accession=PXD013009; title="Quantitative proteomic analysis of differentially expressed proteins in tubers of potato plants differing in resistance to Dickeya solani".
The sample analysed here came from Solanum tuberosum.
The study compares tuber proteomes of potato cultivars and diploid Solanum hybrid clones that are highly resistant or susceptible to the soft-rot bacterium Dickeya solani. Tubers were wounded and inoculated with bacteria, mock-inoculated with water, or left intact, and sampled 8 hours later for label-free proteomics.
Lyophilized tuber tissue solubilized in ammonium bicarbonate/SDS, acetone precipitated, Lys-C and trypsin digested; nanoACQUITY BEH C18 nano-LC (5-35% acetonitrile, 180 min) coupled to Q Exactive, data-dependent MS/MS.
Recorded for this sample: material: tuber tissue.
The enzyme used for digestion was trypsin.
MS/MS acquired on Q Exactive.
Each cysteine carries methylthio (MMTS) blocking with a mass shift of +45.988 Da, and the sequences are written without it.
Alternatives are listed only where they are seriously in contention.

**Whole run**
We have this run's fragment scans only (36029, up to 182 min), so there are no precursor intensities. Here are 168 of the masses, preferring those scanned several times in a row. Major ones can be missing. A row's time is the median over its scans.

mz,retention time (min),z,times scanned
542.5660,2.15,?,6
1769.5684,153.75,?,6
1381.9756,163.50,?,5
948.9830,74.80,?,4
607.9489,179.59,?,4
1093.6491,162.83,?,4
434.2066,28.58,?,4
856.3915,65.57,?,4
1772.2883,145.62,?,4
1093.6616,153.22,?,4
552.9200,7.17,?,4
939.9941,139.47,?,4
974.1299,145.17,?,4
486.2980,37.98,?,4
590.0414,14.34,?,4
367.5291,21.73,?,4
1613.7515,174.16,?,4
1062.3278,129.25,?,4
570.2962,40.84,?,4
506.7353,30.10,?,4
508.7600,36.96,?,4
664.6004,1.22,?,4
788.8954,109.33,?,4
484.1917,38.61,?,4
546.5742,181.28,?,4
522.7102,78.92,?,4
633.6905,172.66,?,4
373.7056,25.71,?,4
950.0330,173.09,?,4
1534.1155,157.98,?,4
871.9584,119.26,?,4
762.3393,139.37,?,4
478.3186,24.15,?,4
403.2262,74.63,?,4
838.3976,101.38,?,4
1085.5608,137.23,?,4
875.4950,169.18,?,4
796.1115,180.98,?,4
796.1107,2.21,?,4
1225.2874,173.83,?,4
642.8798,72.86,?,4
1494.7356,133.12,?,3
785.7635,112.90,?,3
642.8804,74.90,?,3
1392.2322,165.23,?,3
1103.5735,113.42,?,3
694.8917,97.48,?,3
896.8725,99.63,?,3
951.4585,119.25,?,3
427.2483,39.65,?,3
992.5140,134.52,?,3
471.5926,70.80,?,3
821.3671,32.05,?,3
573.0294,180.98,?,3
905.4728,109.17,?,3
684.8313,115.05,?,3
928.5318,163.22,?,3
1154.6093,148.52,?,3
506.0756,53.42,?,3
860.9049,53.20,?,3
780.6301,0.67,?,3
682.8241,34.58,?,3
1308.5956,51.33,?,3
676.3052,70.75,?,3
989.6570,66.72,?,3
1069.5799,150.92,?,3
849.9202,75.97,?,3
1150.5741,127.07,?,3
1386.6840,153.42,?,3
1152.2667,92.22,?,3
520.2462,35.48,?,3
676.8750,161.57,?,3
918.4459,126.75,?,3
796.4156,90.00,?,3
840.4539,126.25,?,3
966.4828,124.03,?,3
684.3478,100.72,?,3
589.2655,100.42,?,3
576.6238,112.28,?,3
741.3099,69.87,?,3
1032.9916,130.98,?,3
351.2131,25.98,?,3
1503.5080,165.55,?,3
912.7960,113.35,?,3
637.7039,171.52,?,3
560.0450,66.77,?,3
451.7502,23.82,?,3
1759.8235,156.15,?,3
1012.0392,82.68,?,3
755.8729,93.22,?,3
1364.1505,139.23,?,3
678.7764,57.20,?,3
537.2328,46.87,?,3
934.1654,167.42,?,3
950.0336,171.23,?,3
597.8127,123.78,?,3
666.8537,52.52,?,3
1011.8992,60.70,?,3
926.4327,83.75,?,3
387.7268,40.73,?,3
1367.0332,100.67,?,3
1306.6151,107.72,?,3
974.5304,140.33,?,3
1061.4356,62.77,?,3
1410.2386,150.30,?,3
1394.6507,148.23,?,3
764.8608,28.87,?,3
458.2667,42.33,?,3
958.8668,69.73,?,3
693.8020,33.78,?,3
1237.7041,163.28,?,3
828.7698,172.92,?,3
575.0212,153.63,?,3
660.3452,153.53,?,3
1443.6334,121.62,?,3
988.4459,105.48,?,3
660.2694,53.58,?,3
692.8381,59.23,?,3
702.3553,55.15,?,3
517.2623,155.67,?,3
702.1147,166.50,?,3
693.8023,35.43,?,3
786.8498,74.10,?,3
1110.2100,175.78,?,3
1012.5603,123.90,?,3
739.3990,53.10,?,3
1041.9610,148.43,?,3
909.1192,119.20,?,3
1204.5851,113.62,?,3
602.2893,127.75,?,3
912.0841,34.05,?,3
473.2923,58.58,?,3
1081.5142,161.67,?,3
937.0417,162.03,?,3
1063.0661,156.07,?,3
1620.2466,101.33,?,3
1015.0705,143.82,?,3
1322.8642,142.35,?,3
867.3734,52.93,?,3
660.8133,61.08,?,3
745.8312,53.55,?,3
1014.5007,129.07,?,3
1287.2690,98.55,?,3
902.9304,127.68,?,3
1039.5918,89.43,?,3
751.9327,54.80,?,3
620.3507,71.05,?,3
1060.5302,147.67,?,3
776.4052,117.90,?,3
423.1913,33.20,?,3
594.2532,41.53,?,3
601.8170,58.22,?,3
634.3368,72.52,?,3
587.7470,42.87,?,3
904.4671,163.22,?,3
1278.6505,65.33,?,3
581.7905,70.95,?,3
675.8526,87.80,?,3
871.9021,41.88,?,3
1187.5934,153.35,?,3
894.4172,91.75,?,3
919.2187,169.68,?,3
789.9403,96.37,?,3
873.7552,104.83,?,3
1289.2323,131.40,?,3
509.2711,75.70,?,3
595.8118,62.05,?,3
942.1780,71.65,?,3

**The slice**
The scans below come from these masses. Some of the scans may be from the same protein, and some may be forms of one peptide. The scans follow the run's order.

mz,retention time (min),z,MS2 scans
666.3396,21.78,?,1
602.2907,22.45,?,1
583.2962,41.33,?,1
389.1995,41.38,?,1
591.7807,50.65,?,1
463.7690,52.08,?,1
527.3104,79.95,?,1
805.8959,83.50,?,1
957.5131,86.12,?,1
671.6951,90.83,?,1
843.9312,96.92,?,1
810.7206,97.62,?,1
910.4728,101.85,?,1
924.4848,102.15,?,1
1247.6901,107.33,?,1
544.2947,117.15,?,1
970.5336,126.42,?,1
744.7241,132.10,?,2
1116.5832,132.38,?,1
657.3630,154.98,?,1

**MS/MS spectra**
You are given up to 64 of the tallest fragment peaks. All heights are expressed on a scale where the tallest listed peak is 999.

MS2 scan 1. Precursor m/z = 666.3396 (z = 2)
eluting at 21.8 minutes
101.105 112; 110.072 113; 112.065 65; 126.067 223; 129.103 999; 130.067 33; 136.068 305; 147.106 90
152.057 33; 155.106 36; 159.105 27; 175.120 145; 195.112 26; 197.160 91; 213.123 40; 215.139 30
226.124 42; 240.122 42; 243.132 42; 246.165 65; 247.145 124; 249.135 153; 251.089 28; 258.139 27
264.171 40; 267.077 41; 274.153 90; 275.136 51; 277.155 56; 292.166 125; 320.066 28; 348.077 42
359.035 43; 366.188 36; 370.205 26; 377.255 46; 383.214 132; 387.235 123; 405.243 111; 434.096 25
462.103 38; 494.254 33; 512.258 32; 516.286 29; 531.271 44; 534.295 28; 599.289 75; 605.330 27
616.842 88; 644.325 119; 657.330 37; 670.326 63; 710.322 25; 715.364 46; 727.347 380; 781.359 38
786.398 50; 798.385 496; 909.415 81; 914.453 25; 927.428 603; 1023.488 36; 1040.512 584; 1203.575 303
Proposed peptide: KYIEAGASEHAR
Probability correct: 99%
Other candidates: none close
Matched peaks:
imm. H	110.07
y(1)	175.12
IE-CO internal	215.14
IE internal	243.13
a(2)	264.17
b(2)-H2O	274.15
b(2)-NH3	275.14
YI internal	277.16
b(2)	292.17
y(3)-NH3	366.19
a(3)	377.26
y(3)	383.21
b(3)-H2O	387.24
y(4)	512.26
b(4)-H2O	516.29
b(4)	534.30
y(5)	599.29
b(5)	605.33
parent-H2O++	657.33
y(6)	670.33
y(7)-NH3	710.32
y(7)	727.35
y(8)-NH3	781.36
y(8)	798.39
y(9)-H2O	909.42
y(9)	927.43
y(10)-NH3	1023.49
y(10)	1040.51
y(11)	1203.58

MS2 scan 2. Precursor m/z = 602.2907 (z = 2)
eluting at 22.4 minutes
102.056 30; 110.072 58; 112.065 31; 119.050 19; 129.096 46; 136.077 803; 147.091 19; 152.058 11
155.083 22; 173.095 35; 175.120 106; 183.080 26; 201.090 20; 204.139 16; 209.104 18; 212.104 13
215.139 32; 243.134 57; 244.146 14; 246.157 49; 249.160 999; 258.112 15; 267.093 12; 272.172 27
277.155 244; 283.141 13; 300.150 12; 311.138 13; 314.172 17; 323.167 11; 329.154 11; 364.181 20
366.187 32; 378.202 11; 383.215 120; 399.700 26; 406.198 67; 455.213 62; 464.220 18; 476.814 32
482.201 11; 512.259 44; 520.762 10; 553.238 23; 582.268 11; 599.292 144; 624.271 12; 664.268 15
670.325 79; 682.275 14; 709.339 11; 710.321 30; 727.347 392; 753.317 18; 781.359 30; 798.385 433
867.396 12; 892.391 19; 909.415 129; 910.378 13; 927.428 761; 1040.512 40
Against scan 1, this peptide measures about 128.10 Da lighter. The peaks in common include that scan's y(3), y(4), y(5), y(6), y(7), y(8), y(9) and y(10). Shifted by that mass: scan 1's b(4) to 406.20 (b(3) here).
Proposed peptide: YIEAGASEHAR
Probability correct: 99%
Other candidates: none close
Matched peaks:
imm. E	102.06
imm. H	110.07
imm. Y	136.08
y(1)	175.12
HA internal	209.10
IE-CO internal	215.14
IE internal	243.13
y(2)	246.16
a(2)	249.16
b(2)	277.16
y(5)++	300.15
IEA internal	314.17
y(7)++	364.18
y(3)-NH3	366.19
a(3)	378.20
y(3)	383.22
y(8)++	399.70
b(3)	406.20
y(9)-H2O++	455.21
y(9)++	464.22
y(4)	512.26
y(10)++	520.76
y(5)-NH3	582.27
y(5)	599.29
y(6)	670.33
y(7)-H2O	709.34
y(7)-NH3	710.32
y(7)	727.35
y(8)-NH3	781.36
y(8)	798.39
y(9)-H2O	909.42
y(9)	927.43
y(10)	1040.51

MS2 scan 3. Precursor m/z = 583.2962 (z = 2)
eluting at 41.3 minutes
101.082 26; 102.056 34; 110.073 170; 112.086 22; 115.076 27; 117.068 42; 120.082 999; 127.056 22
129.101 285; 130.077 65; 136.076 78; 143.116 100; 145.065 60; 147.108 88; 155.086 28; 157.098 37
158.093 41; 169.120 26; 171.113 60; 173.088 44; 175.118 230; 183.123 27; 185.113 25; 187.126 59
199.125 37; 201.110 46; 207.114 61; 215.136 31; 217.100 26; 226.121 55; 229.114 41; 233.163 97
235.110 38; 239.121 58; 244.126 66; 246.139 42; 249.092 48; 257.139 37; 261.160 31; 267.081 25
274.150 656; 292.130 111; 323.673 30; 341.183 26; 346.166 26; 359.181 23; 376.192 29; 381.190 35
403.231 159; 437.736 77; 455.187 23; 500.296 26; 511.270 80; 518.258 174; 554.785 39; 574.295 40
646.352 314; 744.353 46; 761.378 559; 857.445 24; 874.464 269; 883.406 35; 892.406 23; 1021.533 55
Proposed peptide: GSFLDKDEVR
Probability correct: 99%
Other candidates: none close
Matched peaks:
imm. E	102.06
imm. R-NH3	112.09
a(2)	117.07
imm. F	120.08
y(1)-NH3	158.09
y(1)	175.12
SF-CO internal	207.11
FL-CO internal	233.16
SF internal	235.11
FL internal	261.16
b(3)	292.13
y(6)++	381.19
y(3)	403.23
y(7)++	437.74
y(8)++	511.27
y(4)	518.26
y(9)++	554.79
parent-H2O++	574.30
y(5)	646.35
y(6)-NH3	744.35
y(6)	761.38
y(7)-NH3	857.45
y(7)	874.46
b(8)	892.41
y(8)	1021.53

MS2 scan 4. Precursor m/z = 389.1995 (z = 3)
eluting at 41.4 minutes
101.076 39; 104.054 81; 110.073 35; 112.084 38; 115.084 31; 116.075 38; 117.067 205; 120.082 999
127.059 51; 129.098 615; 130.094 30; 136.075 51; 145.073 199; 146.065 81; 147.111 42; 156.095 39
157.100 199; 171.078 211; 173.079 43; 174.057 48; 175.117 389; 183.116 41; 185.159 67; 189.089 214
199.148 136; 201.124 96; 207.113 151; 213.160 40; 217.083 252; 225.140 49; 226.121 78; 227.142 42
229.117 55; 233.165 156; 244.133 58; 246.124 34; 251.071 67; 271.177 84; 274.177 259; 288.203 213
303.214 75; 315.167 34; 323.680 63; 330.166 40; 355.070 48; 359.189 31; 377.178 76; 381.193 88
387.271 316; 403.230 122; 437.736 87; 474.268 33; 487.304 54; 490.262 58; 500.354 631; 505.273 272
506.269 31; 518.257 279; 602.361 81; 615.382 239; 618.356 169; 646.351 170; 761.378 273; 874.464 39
The same neutral mass as scan 3, in a different charge state and at about the same time. Shared peaks include scan 3's y(1), y(3), y(4), y(5), y(6), y(6)++, y(7) and y(7)++.
Proposed peptide: GSFLDKDEVR
Probability correct: 99%
Other candidates: none close
Matched peaks:
a(2)	117.07
imm. F	120.08
y(1)	175.12
y(5)-NH3++	315.17
y(5)++	323.68
y(6)++	381.19
y(3)	403.23
y(7)++	437.74
y(4)	518.26
y(5)	646.35
y(6)	761.38
y(7)	874.46

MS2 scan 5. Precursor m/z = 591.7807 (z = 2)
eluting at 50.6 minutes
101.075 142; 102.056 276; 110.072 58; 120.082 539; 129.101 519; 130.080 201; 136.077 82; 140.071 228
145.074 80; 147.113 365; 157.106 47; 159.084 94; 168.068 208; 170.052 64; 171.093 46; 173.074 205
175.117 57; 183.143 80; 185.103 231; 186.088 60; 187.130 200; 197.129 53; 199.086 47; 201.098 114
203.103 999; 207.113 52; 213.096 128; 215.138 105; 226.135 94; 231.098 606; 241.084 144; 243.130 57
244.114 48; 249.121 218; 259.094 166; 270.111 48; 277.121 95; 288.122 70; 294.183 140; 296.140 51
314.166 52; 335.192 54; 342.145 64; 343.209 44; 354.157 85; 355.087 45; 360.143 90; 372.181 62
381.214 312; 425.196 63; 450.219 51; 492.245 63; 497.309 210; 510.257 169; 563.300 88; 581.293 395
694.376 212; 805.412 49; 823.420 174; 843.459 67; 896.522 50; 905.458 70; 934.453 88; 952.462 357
Proposed peptide: TEEEIAESFK
Probability correct: 99%
Other candidates: none close
Matched peaks:
imm. E	102.06
imm. F	120.08
y(1)	147.11
a(2)	203.10
b(2)	231.10
EE-H2O internal	241.08
EE internal	259.09
AES-H2O internal	270.11
AES internal	288.12
y(2)	294.18
b(3)	360.14
EEI internal	372.18
y(3)	381.21
y(4)-H2O	492.25
y(4)	510.26
y(5)	581.29
y(6)	694.38
y(7)-H2O	805.41
y(7)	823.42
y(8)-H2O	934.45
y(8)	952.46

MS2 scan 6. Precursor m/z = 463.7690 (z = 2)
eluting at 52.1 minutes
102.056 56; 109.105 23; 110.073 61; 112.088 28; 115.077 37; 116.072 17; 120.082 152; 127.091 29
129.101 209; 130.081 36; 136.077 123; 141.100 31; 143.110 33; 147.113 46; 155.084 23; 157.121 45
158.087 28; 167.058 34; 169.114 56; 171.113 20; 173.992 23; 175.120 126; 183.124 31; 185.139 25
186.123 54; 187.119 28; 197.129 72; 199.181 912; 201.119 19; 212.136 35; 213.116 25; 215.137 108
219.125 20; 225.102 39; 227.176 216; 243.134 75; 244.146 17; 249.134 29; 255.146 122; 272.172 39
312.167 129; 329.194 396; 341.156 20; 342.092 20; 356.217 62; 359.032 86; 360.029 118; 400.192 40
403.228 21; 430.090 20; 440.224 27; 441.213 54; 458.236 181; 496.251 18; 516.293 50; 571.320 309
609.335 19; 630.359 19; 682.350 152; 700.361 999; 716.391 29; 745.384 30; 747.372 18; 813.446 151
Proposed peptide: LIEIEGPR
Probability correct: 99%
Other candidates: none close
Matched peaks:
imm. E	102.06
imm. R-NH3	112.09
y(1)	175.12
a(2)	199.18
b(2)	227.18
IE internal	243.13
y(2)-NH3	255.15
y(2)	272.17
y(3)-NH3	312.17
y(3)	329.19
b(3)	356.22
y(4)-H2O	440.22
y(4)-NH3	441.21
y(4)	458.24
y(5)	571.32
y(6)-H2O	682.35
y(6)	700.36
y(7)	813.45

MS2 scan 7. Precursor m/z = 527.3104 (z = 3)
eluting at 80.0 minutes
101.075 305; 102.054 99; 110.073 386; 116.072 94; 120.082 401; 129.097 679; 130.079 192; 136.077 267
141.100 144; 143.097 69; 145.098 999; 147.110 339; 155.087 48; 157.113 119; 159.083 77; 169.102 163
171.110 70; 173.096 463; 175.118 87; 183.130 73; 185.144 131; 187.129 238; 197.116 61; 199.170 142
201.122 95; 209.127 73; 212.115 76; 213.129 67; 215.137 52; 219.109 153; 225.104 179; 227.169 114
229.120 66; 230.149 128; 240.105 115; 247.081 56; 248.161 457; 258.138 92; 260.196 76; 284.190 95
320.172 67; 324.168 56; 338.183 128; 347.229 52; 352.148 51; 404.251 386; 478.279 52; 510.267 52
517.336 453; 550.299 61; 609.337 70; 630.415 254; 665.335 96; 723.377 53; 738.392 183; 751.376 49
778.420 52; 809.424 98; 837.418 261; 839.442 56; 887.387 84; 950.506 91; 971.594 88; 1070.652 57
Proposed peptide: TALSHVNNLIIGVTK
Probability correct: 99%
Other candidates: none close
Matched peaks:
imm. H	110.07
y(2)-NH3++	116.07
a(2)	145.10
y(1)	147.11
LS internal	201.12
y(2)-H2O	230.15
y(2)	248.16
LSH-H2O internal	320.17
SHV internal	324.17
LSH internal	338.18
y(3)	347.23
y(4)	404.25
b(5)	510.27
y(5)	517.34
b(6)	609.34
y(6)	630.42
b(7)	723.38
a(8)	809.42
b(8)	837.42
b(9)	950.51
y(9)	971.59
y(10)	1070.65

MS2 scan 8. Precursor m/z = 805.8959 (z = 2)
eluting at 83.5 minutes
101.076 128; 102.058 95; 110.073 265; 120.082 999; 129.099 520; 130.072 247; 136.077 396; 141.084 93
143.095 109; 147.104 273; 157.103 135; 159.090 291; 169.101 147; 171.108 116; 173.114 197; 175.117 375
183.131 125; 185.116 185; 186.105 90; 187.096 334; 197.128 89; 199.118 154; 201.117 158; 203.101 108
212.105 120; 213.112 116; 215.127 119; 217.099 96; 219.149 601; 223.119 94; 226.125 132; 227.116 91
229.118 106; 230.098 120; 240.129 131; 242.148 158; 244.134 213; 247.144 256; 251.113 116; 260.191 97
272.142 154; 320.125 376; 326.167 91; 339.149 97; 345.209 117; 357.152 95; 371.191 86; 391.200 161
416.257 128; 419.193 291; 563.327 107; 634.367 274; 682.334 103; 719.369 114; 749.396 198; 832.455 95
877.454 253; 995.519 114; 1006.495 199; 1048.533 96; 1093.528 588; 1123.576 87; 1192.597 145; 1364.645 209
Proposed peptide: VFGDVSEQDAFAAVR
Probability correct: 99%
Other candidates: none close
Matched peaks:
imm. F	120.08
y(1)	175.12
a(2)	219.15
AAV internal	242.15
b(2)	247.14
FGD internal	320.13
a(4)	391.20
b(4)	419.19
y(5)	563.33
y(6)	634.37
y(7)	749.40
y(8)	877.45
y(9)	1006.50
y(10)	1093.53
y(11)	1192.60
y(13)	1364.65

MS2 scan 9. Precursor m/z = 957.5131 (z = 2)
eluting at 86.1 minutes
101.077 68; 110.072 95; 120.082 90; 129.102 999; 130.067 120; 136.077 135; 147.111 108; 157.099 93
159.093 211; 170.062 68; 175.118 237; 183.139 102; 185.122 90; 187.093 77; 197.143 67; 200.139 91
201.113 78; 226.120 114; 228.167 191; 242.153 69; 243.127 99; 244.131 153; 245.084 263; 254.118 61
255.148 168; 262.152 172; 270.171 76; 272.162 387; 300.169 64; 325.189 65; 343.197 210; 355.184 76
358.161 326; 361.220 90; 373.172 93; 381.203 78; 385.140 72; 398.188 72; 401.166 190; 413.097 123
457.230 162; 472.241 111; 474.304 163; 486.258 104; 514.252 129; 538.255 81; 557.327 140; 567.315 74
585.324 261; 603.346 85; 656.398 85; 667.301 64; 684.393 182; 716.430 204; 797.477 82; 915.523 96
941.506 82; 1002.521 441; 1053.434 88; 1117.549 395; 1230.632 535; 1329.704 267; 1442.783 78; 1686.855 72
Proposed peptide: VKDELVLDGNDIELVSR
Probability correct: 99%
Other candidates: none close
Matched peaks:
y(1)	175.12
y(2)	262.15
b(3)-H2O	325.19
b(3)	343.20
DEL internal	358.16
y(3)	361.22
KDE internal	373.17
DELV internal	457.23
b(4)	472.24
y(4)	474.30
KDEL internal	486.26
a(5)	557.33
b(5)-H2O	567.32
b(5)	585.32
y(5)	603.35
a(6)	656.40
b(6)	684.39
y(6)	716.43
b(7)	797.48
y(9)	1002.52
y(10)	1117.55
y(11)	1230.63
y(12)	1329.70
y(13)	1442.78
y(15)	1686.86

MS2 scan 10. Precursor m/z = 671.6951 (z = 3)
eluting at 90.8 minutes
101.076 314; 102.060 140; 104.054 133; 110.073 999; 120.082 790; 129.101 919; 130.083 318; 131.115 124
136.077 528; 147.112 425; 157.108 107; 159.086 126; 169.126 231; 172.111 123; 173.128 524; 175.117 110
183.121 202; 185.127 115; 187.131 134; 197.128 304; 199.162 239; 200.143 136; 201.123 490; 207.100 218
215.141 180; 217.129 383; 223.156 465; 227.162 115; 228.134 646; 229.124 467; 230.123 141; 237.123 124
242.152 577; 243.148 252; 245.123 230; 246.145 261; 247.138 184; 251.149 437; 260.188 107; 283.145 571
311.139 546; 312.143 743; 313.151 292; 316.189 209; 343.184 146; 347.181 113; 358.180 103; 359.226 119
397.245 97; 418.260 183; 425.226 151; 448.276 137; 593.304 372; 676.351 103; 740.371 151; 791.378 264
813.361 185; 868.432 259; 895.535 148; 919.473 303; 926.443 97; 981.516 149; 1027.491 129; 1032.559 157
Proposed peptide: HLNLDFQLIKDEETGLK
Probability correct: 99%
Other candidates: none close
Matched peaks:
imm. H	110.07
imm. F	120.08
y(1)-H2O	129.10
y(1)	147.11
y(4)-NH3++	201.12
a(2)	223.16
b(2)	251.15
b(3)-H2O	347.18
y(4)	418.26
b(5)	593.30
y(6)	676.35
b(6)	740.37
y(7)	791.38
b(7)	868.43
y(8)	919.47
b(8)	981.52
y(9)	1032.56

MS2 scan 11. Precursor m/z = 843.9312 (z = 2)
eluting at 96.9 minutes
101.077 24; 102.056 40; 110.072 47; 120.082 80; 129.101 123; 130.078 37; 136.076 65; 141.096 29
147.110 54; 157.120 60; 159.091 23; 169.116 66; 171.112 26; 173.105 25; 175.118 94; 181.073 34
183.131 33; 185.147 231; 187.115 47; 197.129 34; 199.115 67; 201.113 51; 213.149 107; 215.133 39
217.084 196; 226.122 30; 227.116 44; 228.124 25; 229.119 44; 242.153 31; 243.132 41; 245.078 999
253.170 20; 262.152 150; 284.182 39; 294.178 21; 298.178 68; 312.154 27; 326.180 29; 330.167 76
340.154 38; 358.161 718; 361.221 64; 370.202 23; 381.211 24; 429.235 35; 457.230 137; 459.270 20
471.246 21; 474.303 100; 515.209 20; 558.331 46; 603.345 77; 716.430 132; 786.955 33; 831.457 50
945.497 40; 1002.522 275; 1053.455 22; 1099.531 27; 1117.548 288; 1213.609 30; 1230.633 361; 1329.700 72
Compared with scan 9, this peptide measures about 227.16 Da lighter. Shared peaks include that scan's y(3), y(4), y(5), y(6), y(9), y(10), y(11) and y(12). Moved by the same mass: scan 9's b(4) to 245.08 (b(2) here), b(5) to 358.16 (b(3) here), b(6) to 457.23 (b(4) here).
Proposed peptide: DELVLDGNDIELVSR
Probability correct: 99%
Other candidates: none close
Matched peaks:
imm. E	102.06
y(1)	175.12
a(2)	217.08
LD internal	229.12
EL internal	243.13
b(2)	245.08
y(2)	262.15
a(3)	330.17
b(3)-H2O	340.15
b(3)	358.16
y(3)	361.22
a(4)	429.24
b(4)	457.23
DIEL internal	471.25
y(4)	474.30
y(5)	603.35
y(6)	716.43
y(7)	831.46
y(8)	945.50
y(9)	1002.52
y(10)-H2O	1099.53
y(10)	1117.55
y(11)-NH3	1213.61
y(11)	1230.63
y(12)	1329.70

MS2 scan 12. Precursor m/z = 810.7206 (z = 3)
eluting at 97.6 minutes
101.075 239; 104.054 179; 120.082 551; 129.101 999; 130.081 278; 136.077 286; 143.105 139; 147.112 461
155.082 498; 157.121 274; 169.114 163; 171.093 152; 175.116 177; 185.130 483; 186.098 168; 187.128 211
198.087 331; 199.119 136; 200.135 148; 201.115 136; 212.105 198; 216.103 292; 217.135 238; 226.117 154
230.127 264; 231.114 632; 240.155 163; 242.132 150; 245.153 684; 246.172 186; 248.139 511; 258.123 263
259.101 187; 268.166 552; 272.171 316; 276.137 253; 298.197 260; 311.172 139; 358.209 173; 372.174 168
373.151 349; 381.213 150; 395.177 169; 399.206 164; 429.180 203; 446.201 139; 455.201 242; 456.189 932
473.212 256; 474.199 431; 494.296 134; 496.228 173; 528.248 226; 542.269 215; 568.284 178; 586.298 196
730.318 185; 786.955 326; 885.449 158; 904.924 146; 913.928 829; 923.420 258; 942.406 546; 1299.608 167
Proposed peptide: QFNTIPGLMEGTAKPDYATCVK
Probability correct: 90%
Other candidates: none close
Matched peaks:
imm. M	104.05
imm. F	120.08
y(1)-H2O	129.10
imm. Y	136.08
y(1)	147.11
a(2)	248.14
b(2)-H2O	258.12
IPG internal	268.17
b(2)	276.14
GTAK internal	358.21
b(3)-H2O	372.17
b(3)-NH3	373.15
y(3)	395.18
PGLM internal	399.21
b(4)-H2O	473.21
b(4)-NH3	474.20
y(4)	496.23
PGLME internal	528.25
b(5)-H2O	586.30
y(6)	730.32
y(17)-H2O++	904.92
y(17)++	913.93
y(8)	942.41
y(12)	1299.61

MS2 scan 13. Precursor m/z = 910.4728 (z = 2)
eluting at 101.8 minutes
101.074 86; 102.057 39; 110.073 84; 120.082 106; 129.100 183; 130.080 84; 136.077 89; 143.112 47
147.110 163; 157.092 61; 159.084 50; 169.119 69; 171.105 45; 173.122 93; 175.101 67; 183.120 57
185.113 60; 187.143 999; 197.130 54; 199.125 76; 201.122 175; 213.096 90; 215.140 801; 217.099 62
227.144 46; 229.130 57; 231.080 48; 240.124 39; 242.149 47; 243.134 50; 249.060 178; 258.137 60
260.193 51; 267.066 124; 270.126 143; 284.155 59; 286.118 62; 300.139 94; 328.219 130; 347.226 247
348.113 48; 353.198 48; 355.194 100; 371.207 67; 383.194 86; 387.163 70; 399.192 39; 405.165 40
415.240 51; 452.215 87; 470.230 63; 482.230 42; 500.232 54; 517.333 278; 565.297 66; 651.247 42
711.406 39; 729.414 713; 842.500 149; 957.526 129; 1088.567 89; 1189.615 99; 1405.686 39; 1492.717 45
Proposed peptide: TILSSETMDIPDGISIK
Probability correct: 99%
Other candidates: none close
Matched peaks:
y(1)	147.11
a(2)	187.14
b(2)-H2O	197.13
LS internal	201.12
b(2)	215.14
y(2)	260.19
b(3)	328.22
y(3)	347.23
IPDG internal	383.19
y(5)	517.33
y(7)-H2O	711.41
y(7)	729.41
y(8)	842.50
y(9)	957.53
y(10)	1088.57
y(11)	1189.62
y(13)	1405.69
y(14)	1492.72

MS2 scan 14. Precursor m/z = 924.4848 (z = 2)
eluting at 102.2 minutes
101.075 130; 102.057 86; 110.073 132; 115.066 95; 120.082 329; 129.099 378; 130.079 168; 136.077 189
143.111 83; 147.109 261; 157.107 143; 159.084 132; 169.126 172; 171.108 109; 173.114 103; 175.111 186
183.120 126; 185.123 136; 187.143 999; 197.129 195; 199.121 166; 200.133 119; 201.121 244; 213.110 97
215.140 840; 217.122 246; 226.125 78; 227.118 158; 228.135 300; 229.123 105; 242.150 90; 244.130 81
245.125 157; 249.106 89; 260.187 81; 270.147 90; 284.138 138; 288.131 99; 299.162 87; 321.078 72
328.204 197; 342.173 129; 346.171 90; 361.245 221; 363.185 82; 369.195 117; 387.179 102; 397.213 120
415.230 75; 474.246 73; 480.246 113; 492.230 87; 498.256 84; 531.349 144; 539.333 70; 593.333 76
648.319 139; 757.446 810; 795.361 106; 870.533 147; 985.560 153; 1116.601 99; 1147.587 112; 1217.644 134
Proposed peptide: TILSSETMDIPEGITIK
Probability correct: 99%
Other candidates: none close
Matched peaks:
a(2)	187.14
b(2)-H2O	197.13
b(2)	215.14
y(3)	361.25
PEGIT internal	498.26
y(5)	531.35
y(7)	757.45
y(8)	870.53
y(9)	985.56
y(10)	1116.60
y(11)	1217.64
Probable co-eluting peptide: VPFTSGLGLDTIGVETDK/2 at m/z 924.98, with y(3) 363.19, y(4) 492.23, y(6) 648.32, y(11) 1147.59

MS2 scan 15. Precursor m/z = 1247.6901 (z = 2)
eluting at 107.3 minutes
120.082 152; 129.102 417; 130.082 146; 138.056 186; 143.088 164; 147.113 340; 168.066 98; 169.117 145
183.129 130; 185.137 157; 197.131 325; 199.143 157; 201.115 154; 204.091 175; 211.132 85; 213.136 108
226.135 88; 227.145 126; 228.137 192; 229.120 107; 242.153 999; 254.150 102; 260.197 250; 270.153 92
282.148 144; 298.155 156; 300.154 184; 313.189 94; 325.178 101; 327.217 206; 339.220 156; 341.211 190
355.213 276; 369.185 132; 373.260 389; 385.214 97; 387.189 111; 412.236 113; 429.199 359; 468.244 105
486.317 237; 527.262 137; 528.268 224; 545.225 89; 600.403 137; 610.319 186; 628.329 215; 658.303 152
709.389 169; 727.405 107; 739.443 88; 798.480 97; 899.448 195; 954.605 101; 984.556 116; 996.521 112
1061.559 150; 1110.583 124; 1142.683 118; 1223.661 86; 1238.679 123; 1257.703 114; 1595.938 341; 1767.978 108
Proposed peptide: AAVIGDTVGDPLKDTSGPSLNILIK
Probability correct: 99%
Other candidates: none close
Matched peaks:
y(1)-H2O	129.10
y(1)	147.11
b(3)	242.15
y(2)	260.20
IGDT internal	387.19
y(5)	600.40
b(7)-H2O	610.32
b(7)	628.33
b(8)-H2O	709.39
b(8)	727.41
y(15)++	798.48
b(10)	899.45
y(9)	954.61
y(19)++	984.56
b(22)++	1061.56
y(11)	1142.68
parent-H2O++	1238.68
y(12)	1257.70
y(15)	1595.94
y(17)	1767.98

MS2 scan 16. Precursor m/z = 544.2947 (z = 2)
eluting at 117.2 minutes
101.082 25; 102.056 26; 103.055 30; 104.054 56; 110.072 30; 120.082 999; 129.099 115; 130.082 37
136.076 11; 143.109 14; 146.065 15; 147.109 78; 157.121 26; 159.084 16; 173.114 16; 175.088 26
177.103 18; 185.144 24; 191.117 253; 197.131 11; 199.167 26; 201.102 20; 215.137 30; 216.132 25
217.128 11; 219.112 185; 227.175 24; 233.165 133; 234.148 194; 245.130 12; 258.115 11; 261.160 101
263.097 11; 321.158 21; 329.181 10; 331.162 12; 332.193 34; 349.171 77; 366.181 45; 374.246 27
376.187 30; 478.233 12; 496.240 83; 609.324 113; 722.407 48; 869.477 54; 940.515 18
Proposed peptide: FAFILFDSK
Probability correct: 99%
Other candidates: none close
Matched peaks:
imm. F	120.08
a(2)	191.12
b(2)-H2O	201.10
y(2)-H2O	216.13
b(2)	219.11
IL internal	227.18
FI-CO internal	233.17
FI internal	261.16
y(3)-H2O	331.16
y(3)	349.17
b(3)	366.18
FIL internal	374.25
LFD internal	376.19
y(4)-H2O	478.23
y(4)	496.24
y(5)	609.32
y(6)	722.41
y(7)	869.48
y(8)	940.52

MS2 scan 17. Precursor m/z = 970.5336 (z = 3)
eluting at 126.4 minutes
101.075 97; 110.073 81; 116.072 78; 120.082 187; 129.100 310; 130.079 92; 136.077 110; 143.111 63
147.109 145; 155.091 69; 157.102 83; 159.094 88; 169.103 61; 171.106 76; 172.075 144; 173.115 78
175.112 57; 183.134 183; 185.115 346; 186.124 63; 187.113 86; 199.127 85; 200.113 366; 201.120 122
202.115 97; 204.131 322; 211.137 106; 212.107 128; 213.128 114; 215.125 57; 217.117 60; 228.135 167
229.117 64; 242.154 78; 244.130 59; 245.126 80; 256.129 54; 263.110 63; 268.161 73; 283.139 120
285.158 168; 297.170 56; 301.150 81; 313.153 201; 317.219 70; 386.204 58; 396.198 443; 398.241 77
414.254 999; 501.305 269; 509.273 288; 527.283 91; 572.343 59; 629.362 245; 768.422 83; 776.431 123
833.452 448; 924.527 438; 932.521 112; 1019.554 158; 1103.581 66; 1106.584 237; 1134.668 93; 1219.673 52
Proposed peptide: (ac)-AAQTLQLRPLGNTGLNLSSVGFGASPLGK
Probability correct: 99%
Other candidates: none close
Matched peaks:
imm. F	120.08
y(2)-H2O	186.12
y(4)-NH3++	199.13
y(5)-H2O++	242.15
SVG internal	244.13
ASP internal	256.13
AQT-H2O internal	283.14
a(3)	285.16
AQT internal	301.15
b(3)	313.15
y(3)	317.22
LGNT internal	386.20
GLNL internal	398.24
y(5)	501.31
b(5)-H2O	509.27
b(5)	527.28
y(6)	572.34
y(7)	629.36
b(7)	768.42
y(8)	776.43
y(9)	833.45
b(8)	924.53
y(10)	932.52
y(11)	1019.55
y(12)	1106.58
b(10)	1134.67
y(13)	1219.67

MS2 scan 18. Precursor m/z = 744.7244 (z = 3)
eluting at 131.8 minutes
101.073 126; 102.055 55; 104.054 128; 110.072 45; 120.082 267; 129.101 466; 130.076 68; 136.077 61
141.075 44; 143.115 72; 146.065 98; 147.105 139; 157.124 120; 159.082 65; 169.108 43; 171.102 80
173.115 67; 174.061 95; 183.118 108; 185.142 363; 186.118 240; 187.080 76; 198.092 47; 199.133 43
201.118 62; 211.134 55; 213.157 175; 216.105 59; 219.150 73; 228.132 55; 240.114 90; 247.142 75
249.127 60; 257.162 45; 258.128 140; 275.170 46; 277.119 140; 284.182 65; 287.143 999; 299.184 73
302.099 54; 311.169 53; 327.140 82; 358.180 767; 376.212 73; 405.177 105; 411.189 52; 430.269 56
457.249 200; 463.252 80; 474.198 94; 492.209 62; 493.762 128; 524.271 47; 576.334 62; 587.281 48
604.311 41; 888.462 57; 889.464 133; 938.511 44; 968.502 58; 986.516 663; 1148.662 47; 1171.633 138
Proposed peptide: (ac)-MLAVFEQSIGKPPSELSTQK
Probability correct: 99%
Other candidates: none close
Matched peaks:
imm. E	102.06
imm. M	104.05
imm. F	120.08
y(1)-H2O	129.10
a(1)	146.07
b(1)	174.06
VF-CO internal	219.15
VF internal	247.14
y(2)-H2O	257.16
y(2)	275.17
FE internal	277.12
b(2)	287.14
b(3)	358.18
FEQ internal	405.18
PPSE internal	411.19
b(4)	457.25
y(4)	463.25
FEQS internal	492.21
y(9)++	493.76
PPSEL internal	524.27
y(5)	576.33
b(5)	604.31
y(16)++	888.46
y(8)	889.46
y(9)-H2O	968.50
y(9)	986.52
y(11)	1171.63

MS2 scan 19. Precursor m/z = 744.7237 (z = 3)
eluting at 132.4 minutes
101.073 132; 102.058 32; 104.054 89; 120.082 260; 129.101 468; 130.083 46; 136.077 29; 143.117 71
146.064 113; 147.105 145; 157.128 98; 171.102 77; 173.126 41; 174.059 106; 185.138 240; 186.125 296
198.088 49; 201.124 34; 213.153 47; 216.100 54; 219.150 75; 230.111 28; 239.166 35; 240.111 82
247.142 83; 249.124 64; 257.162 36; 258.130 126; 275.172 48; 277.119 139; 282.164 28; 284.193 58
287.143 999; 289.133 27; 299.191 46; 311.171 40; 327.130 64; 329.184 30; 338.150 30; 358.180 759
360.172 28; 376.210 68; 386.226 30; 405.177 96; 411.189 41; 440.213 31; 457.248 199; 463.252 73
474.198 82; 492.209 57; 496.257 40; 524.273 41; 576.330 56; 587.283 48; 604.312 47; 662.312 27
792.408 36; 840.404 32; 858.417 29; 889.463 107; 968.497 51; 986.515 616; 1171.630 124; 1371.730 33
The same precursor as scan 18. Recurring here: scan 18's b(4), b(5), y(2), y(4), y(5), y(8), y(9) and y(11).
Proposed peptide: (ac)-MLAVFEQSIGKPPSELSTQK
Probability correct: 99%
Other candidates: none close
Matched peaks:
imm. M	104.05
imm. F	120.08
y(1)-H2O	129.10
a(1)	146.06
b(1)	174.06
GK internal	186.13
QS-H2O internal	198.09
SI internal	201.12
QS internal	216.10
VF-CO internal	219.15
VF internal	247.14
FE-CO internal	249.12
y(2)-H2O	257.16
y(2)	275.17
FE internal	277.12
b(2)	287.14
QSI-H2O internal	311.17
QSI internal	329.18
b(3)	358.18
FEQ internal	405.18
PPSE internal	411.19
b(4)	457.25
y(4)	463.25
FEQS internal	492.21
PPSEL internal	524.27
y(5)	576.33
b(5)	604.31
y(7)	792.41
y(8)	889.46
y(9)-H2O	968.50
y(9)	986.52
y(11)	1171.63
y(13)	1371.73

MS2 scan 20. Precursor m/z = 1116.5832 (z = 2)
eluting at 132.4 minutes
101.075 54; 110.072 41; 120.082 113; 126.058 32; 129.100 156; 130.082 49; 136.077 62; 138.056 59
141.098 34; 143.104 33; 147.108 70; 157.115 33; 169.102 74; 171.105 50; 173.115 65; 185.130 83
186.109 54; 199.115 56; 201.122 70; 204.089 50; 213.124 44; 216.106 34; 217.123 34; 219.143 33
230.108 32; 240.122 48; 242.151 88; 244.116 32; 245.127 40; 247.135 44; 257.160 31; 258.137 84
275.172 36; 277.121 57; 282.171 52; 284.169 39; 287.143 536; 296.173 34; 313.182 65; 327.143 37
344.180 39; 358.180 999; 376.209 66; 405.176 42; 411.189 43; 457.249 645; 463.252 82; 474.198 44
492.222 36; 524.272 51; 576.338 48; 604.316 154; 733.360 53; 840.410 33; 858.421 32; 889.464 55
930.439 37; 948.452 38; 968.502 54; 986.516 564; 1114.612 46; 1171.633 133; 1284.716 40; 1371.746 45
Same neutral mass as scan 18, in a different charge state. Shared peaks include scan 18's b(4), b(5), y(2), y(4), y(5), y(8), y(9) and y(11).
Proposed peptide: (ac)-MLAVFEQSIGKPPSELSTQK
Probability correct: 99%
Other candidates: none close
Matched peaks:
imm. F	120.08
LA internal	185.13
SI internal	201.12
y(2)-H2O	257.16
y(2)	275.17
FE internal	277.12
b(2)	287.14
b(3)	358.18
FEQ internal	405.18
PPSE internal	411.19
b(4)	457.25
y(4)	463.25
PPSEL internal	524.27
y(5)	576.34
b(5)	604.32
b(6)	733.36
y(8)	889.46
b(8)-H2O	930.44
b(8)	948.45
y(9)-H2O	968.50
y(9)	986.52
y(10)	1114.61
y(11)	1171.63
y(12)	1284.72
y(13)	1371.75

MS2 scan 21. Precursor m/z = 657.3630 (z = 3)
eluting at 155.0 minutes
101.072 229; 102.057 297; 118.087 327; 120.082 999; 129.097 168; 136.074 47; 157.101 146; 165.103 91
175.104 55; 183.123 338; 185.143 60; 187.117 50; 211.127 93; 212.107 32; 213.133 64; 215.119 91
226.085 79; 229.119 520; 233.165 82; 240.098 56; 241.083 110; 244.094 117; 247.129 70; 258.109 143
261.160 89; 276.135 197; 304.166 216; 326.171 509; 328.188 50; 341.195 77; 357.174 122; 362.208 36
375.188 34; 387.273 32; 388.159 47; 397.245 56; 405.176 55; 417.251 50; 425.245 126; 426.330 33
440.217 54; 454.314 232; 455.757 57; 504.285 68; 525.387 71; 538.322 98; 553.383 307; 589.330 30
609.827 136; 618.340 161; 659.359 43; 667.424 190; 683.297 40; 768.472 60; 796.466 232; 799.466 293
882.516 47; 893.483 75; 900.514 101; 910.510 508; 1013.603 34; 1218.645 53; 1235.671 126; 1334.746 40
Proposed peptide: RLALVNENPLDVLFQEV as its M+1 isotope
Probability correct: 85%
Other candidates: something else 15%
Matched peaks:
imm. Q	101.07
y(1)	118.09
imm. F	120.08
y(2)-H2O	229.12
LF-CO internal	233.17
QE-H2O internal	240.10
NE internal	244.09
y(2)	247.13
QE internal	258.11
LF internal	261.16
FQ internal	276.14
PLD internal	326.17
LDV internal	328.19
y(3)-H2O	357.17
y(3)	375.19
FQE internal	405.18
NPLD internal	440.22
b(4)	454.31
b(8)++	455.76
b(9)++	504.29
a(5)	525.39
PLDVL internal	538.32
b(5)	553.38
b(11)-NH3++	609.83
b(11)++	618.34
b(12)-NH3++	659.36
b(6)	667.42
a(7)	768.47
b(7)	796.47
a(8)	882.52
b(8)-NH3	893.48
b(8)	910.51
b(11)-NH3	1218.65
b(11)	1235.67
b(12)	1334.75

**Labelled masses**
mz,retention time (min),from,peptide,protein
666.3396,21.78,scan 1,KYIEAGASEHAR,H(+)-exporting diphosphatase (M1D0T5)
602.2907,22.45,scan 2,YIEAGASEHAR,H(+)-exporting diphosphatase (M1D0T5)
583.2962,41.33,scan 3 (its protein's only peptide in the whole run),GSFLDKDEVR,Acyl carrier protein (A0ABQ7UZY1) (rests on one peptide)
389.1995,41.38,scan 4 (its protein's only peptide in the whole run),GSFLDKDEVR,Acyl carrier protein (A0ABQ7UZY1) (rests on one peptide)
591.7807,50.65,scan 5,TEEEIAESFK,DUF3700 domain-containing protein (A0ABQ7VQ20)
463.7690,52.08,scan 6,LIEIEGPR,a variant or close relative of Large ribosomal subunit protein uL6 alpha-beta domain-containing protein (A0ABQ7UPS8)
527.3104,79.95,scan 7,TALSHVNNLIIGVTK,Large ribosomal subunit protein uL6 alpha-beta domain-containing protein (A0ABQ7UPS8)
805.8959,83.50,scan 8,VFGDVSEQDAFAAVR,L-galactose dehydrogenase (M0ZTX3)
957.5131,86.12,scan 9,VKDELVLDGNDIELVSR,Large ribosomal subunit protein uL6 alpha-beta domain-containing protein (A0ABQ7UPS8)
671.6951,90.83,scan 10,HLNLDFQLIKDEETGLK,Large ribosomal subunit protein uL6 alpha-beta domain-containing protein (A0ABQ7UPS8)
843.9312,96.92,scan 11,DELVLDGNDIELVSR,Large ribosomal subunit protein uL6 alpha-beta domain-containing protein (A0ABQ7UPS8)
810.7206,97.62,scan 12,QFNTIPGLMEGTAKPDYATCVK,H(+)-exporting diphosphatase (M1D0T5)
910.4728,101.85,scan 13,TILSSETMDIPDGISIK,a variant or close relative of Large ribosomal subunit protein uL6 alpha-beta domain-containing protein (A0ABQ7UPS8)
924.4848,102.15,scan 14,TILSSETMDIPEGITIK,a variant or close relative of Large ribosomal subunit protein uL6 alpha-beta domain-containing protein (A0ABQ7UPS8)
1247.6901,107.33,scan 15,AAVIGDTVGDPLKDTSGPSLNILIK,H(+)-exporting diphosphatase (M1D0T5)
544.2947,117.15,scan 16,FAFILFDSK,DUF3700 domain-containing protein (A0ABQ7VQ20)
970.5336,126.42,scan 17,(ac)-AAQTLQLRPLGNTGLNLSSVGFGASPLGK,L-galactose dehydrogenase (M0ZTX3)
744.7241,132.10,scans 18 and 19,(ac)-MLAVFEQSIGKPPSELSTQK,DUF3700 domain-containing protein (A0ABQ7VQ20)
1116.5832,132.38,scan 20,(ac)-MLAVFEQSIGKPPSELSTQK,DUF3700 domain-containing protein (A0ABQ7VQ20)
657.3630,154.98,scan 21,RLALVNENPLDVLFQEV as its M+1 isotope,Aspartic protease inhibitor 8 (P17979)

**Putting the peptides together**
- Scans 1, 2, 12 and 15: 4 peptides of H(+)-exporting diphosphatase (LOC102579479, M1D0T5). These scans cover residues 610-631, 694-705 and 717-741 of its 765 residues.
- Scans 5, 16, 18, 19 and 20: 3 peptides of DUF3700 domain-containing protein (KY290_014570, A0ABQ7VQ20). These scans cover residues 1-20, 25-34 and 128-136 of its 248 residues.
- Scans 6, 7, 9, 10, 11, 13 and 14: 7 peptides of Large ribosomal subunit protein uL6 alpha-beta domain-containing protein (KY290_030276, A0ABQ7UPS8) or of its close relatives.
- Scans 8 and 17: 2 peptides of L-galactose dehydrogenase (LOC102599558, M0ZTX3). These scans cover residues 2-45 of its 321 residues.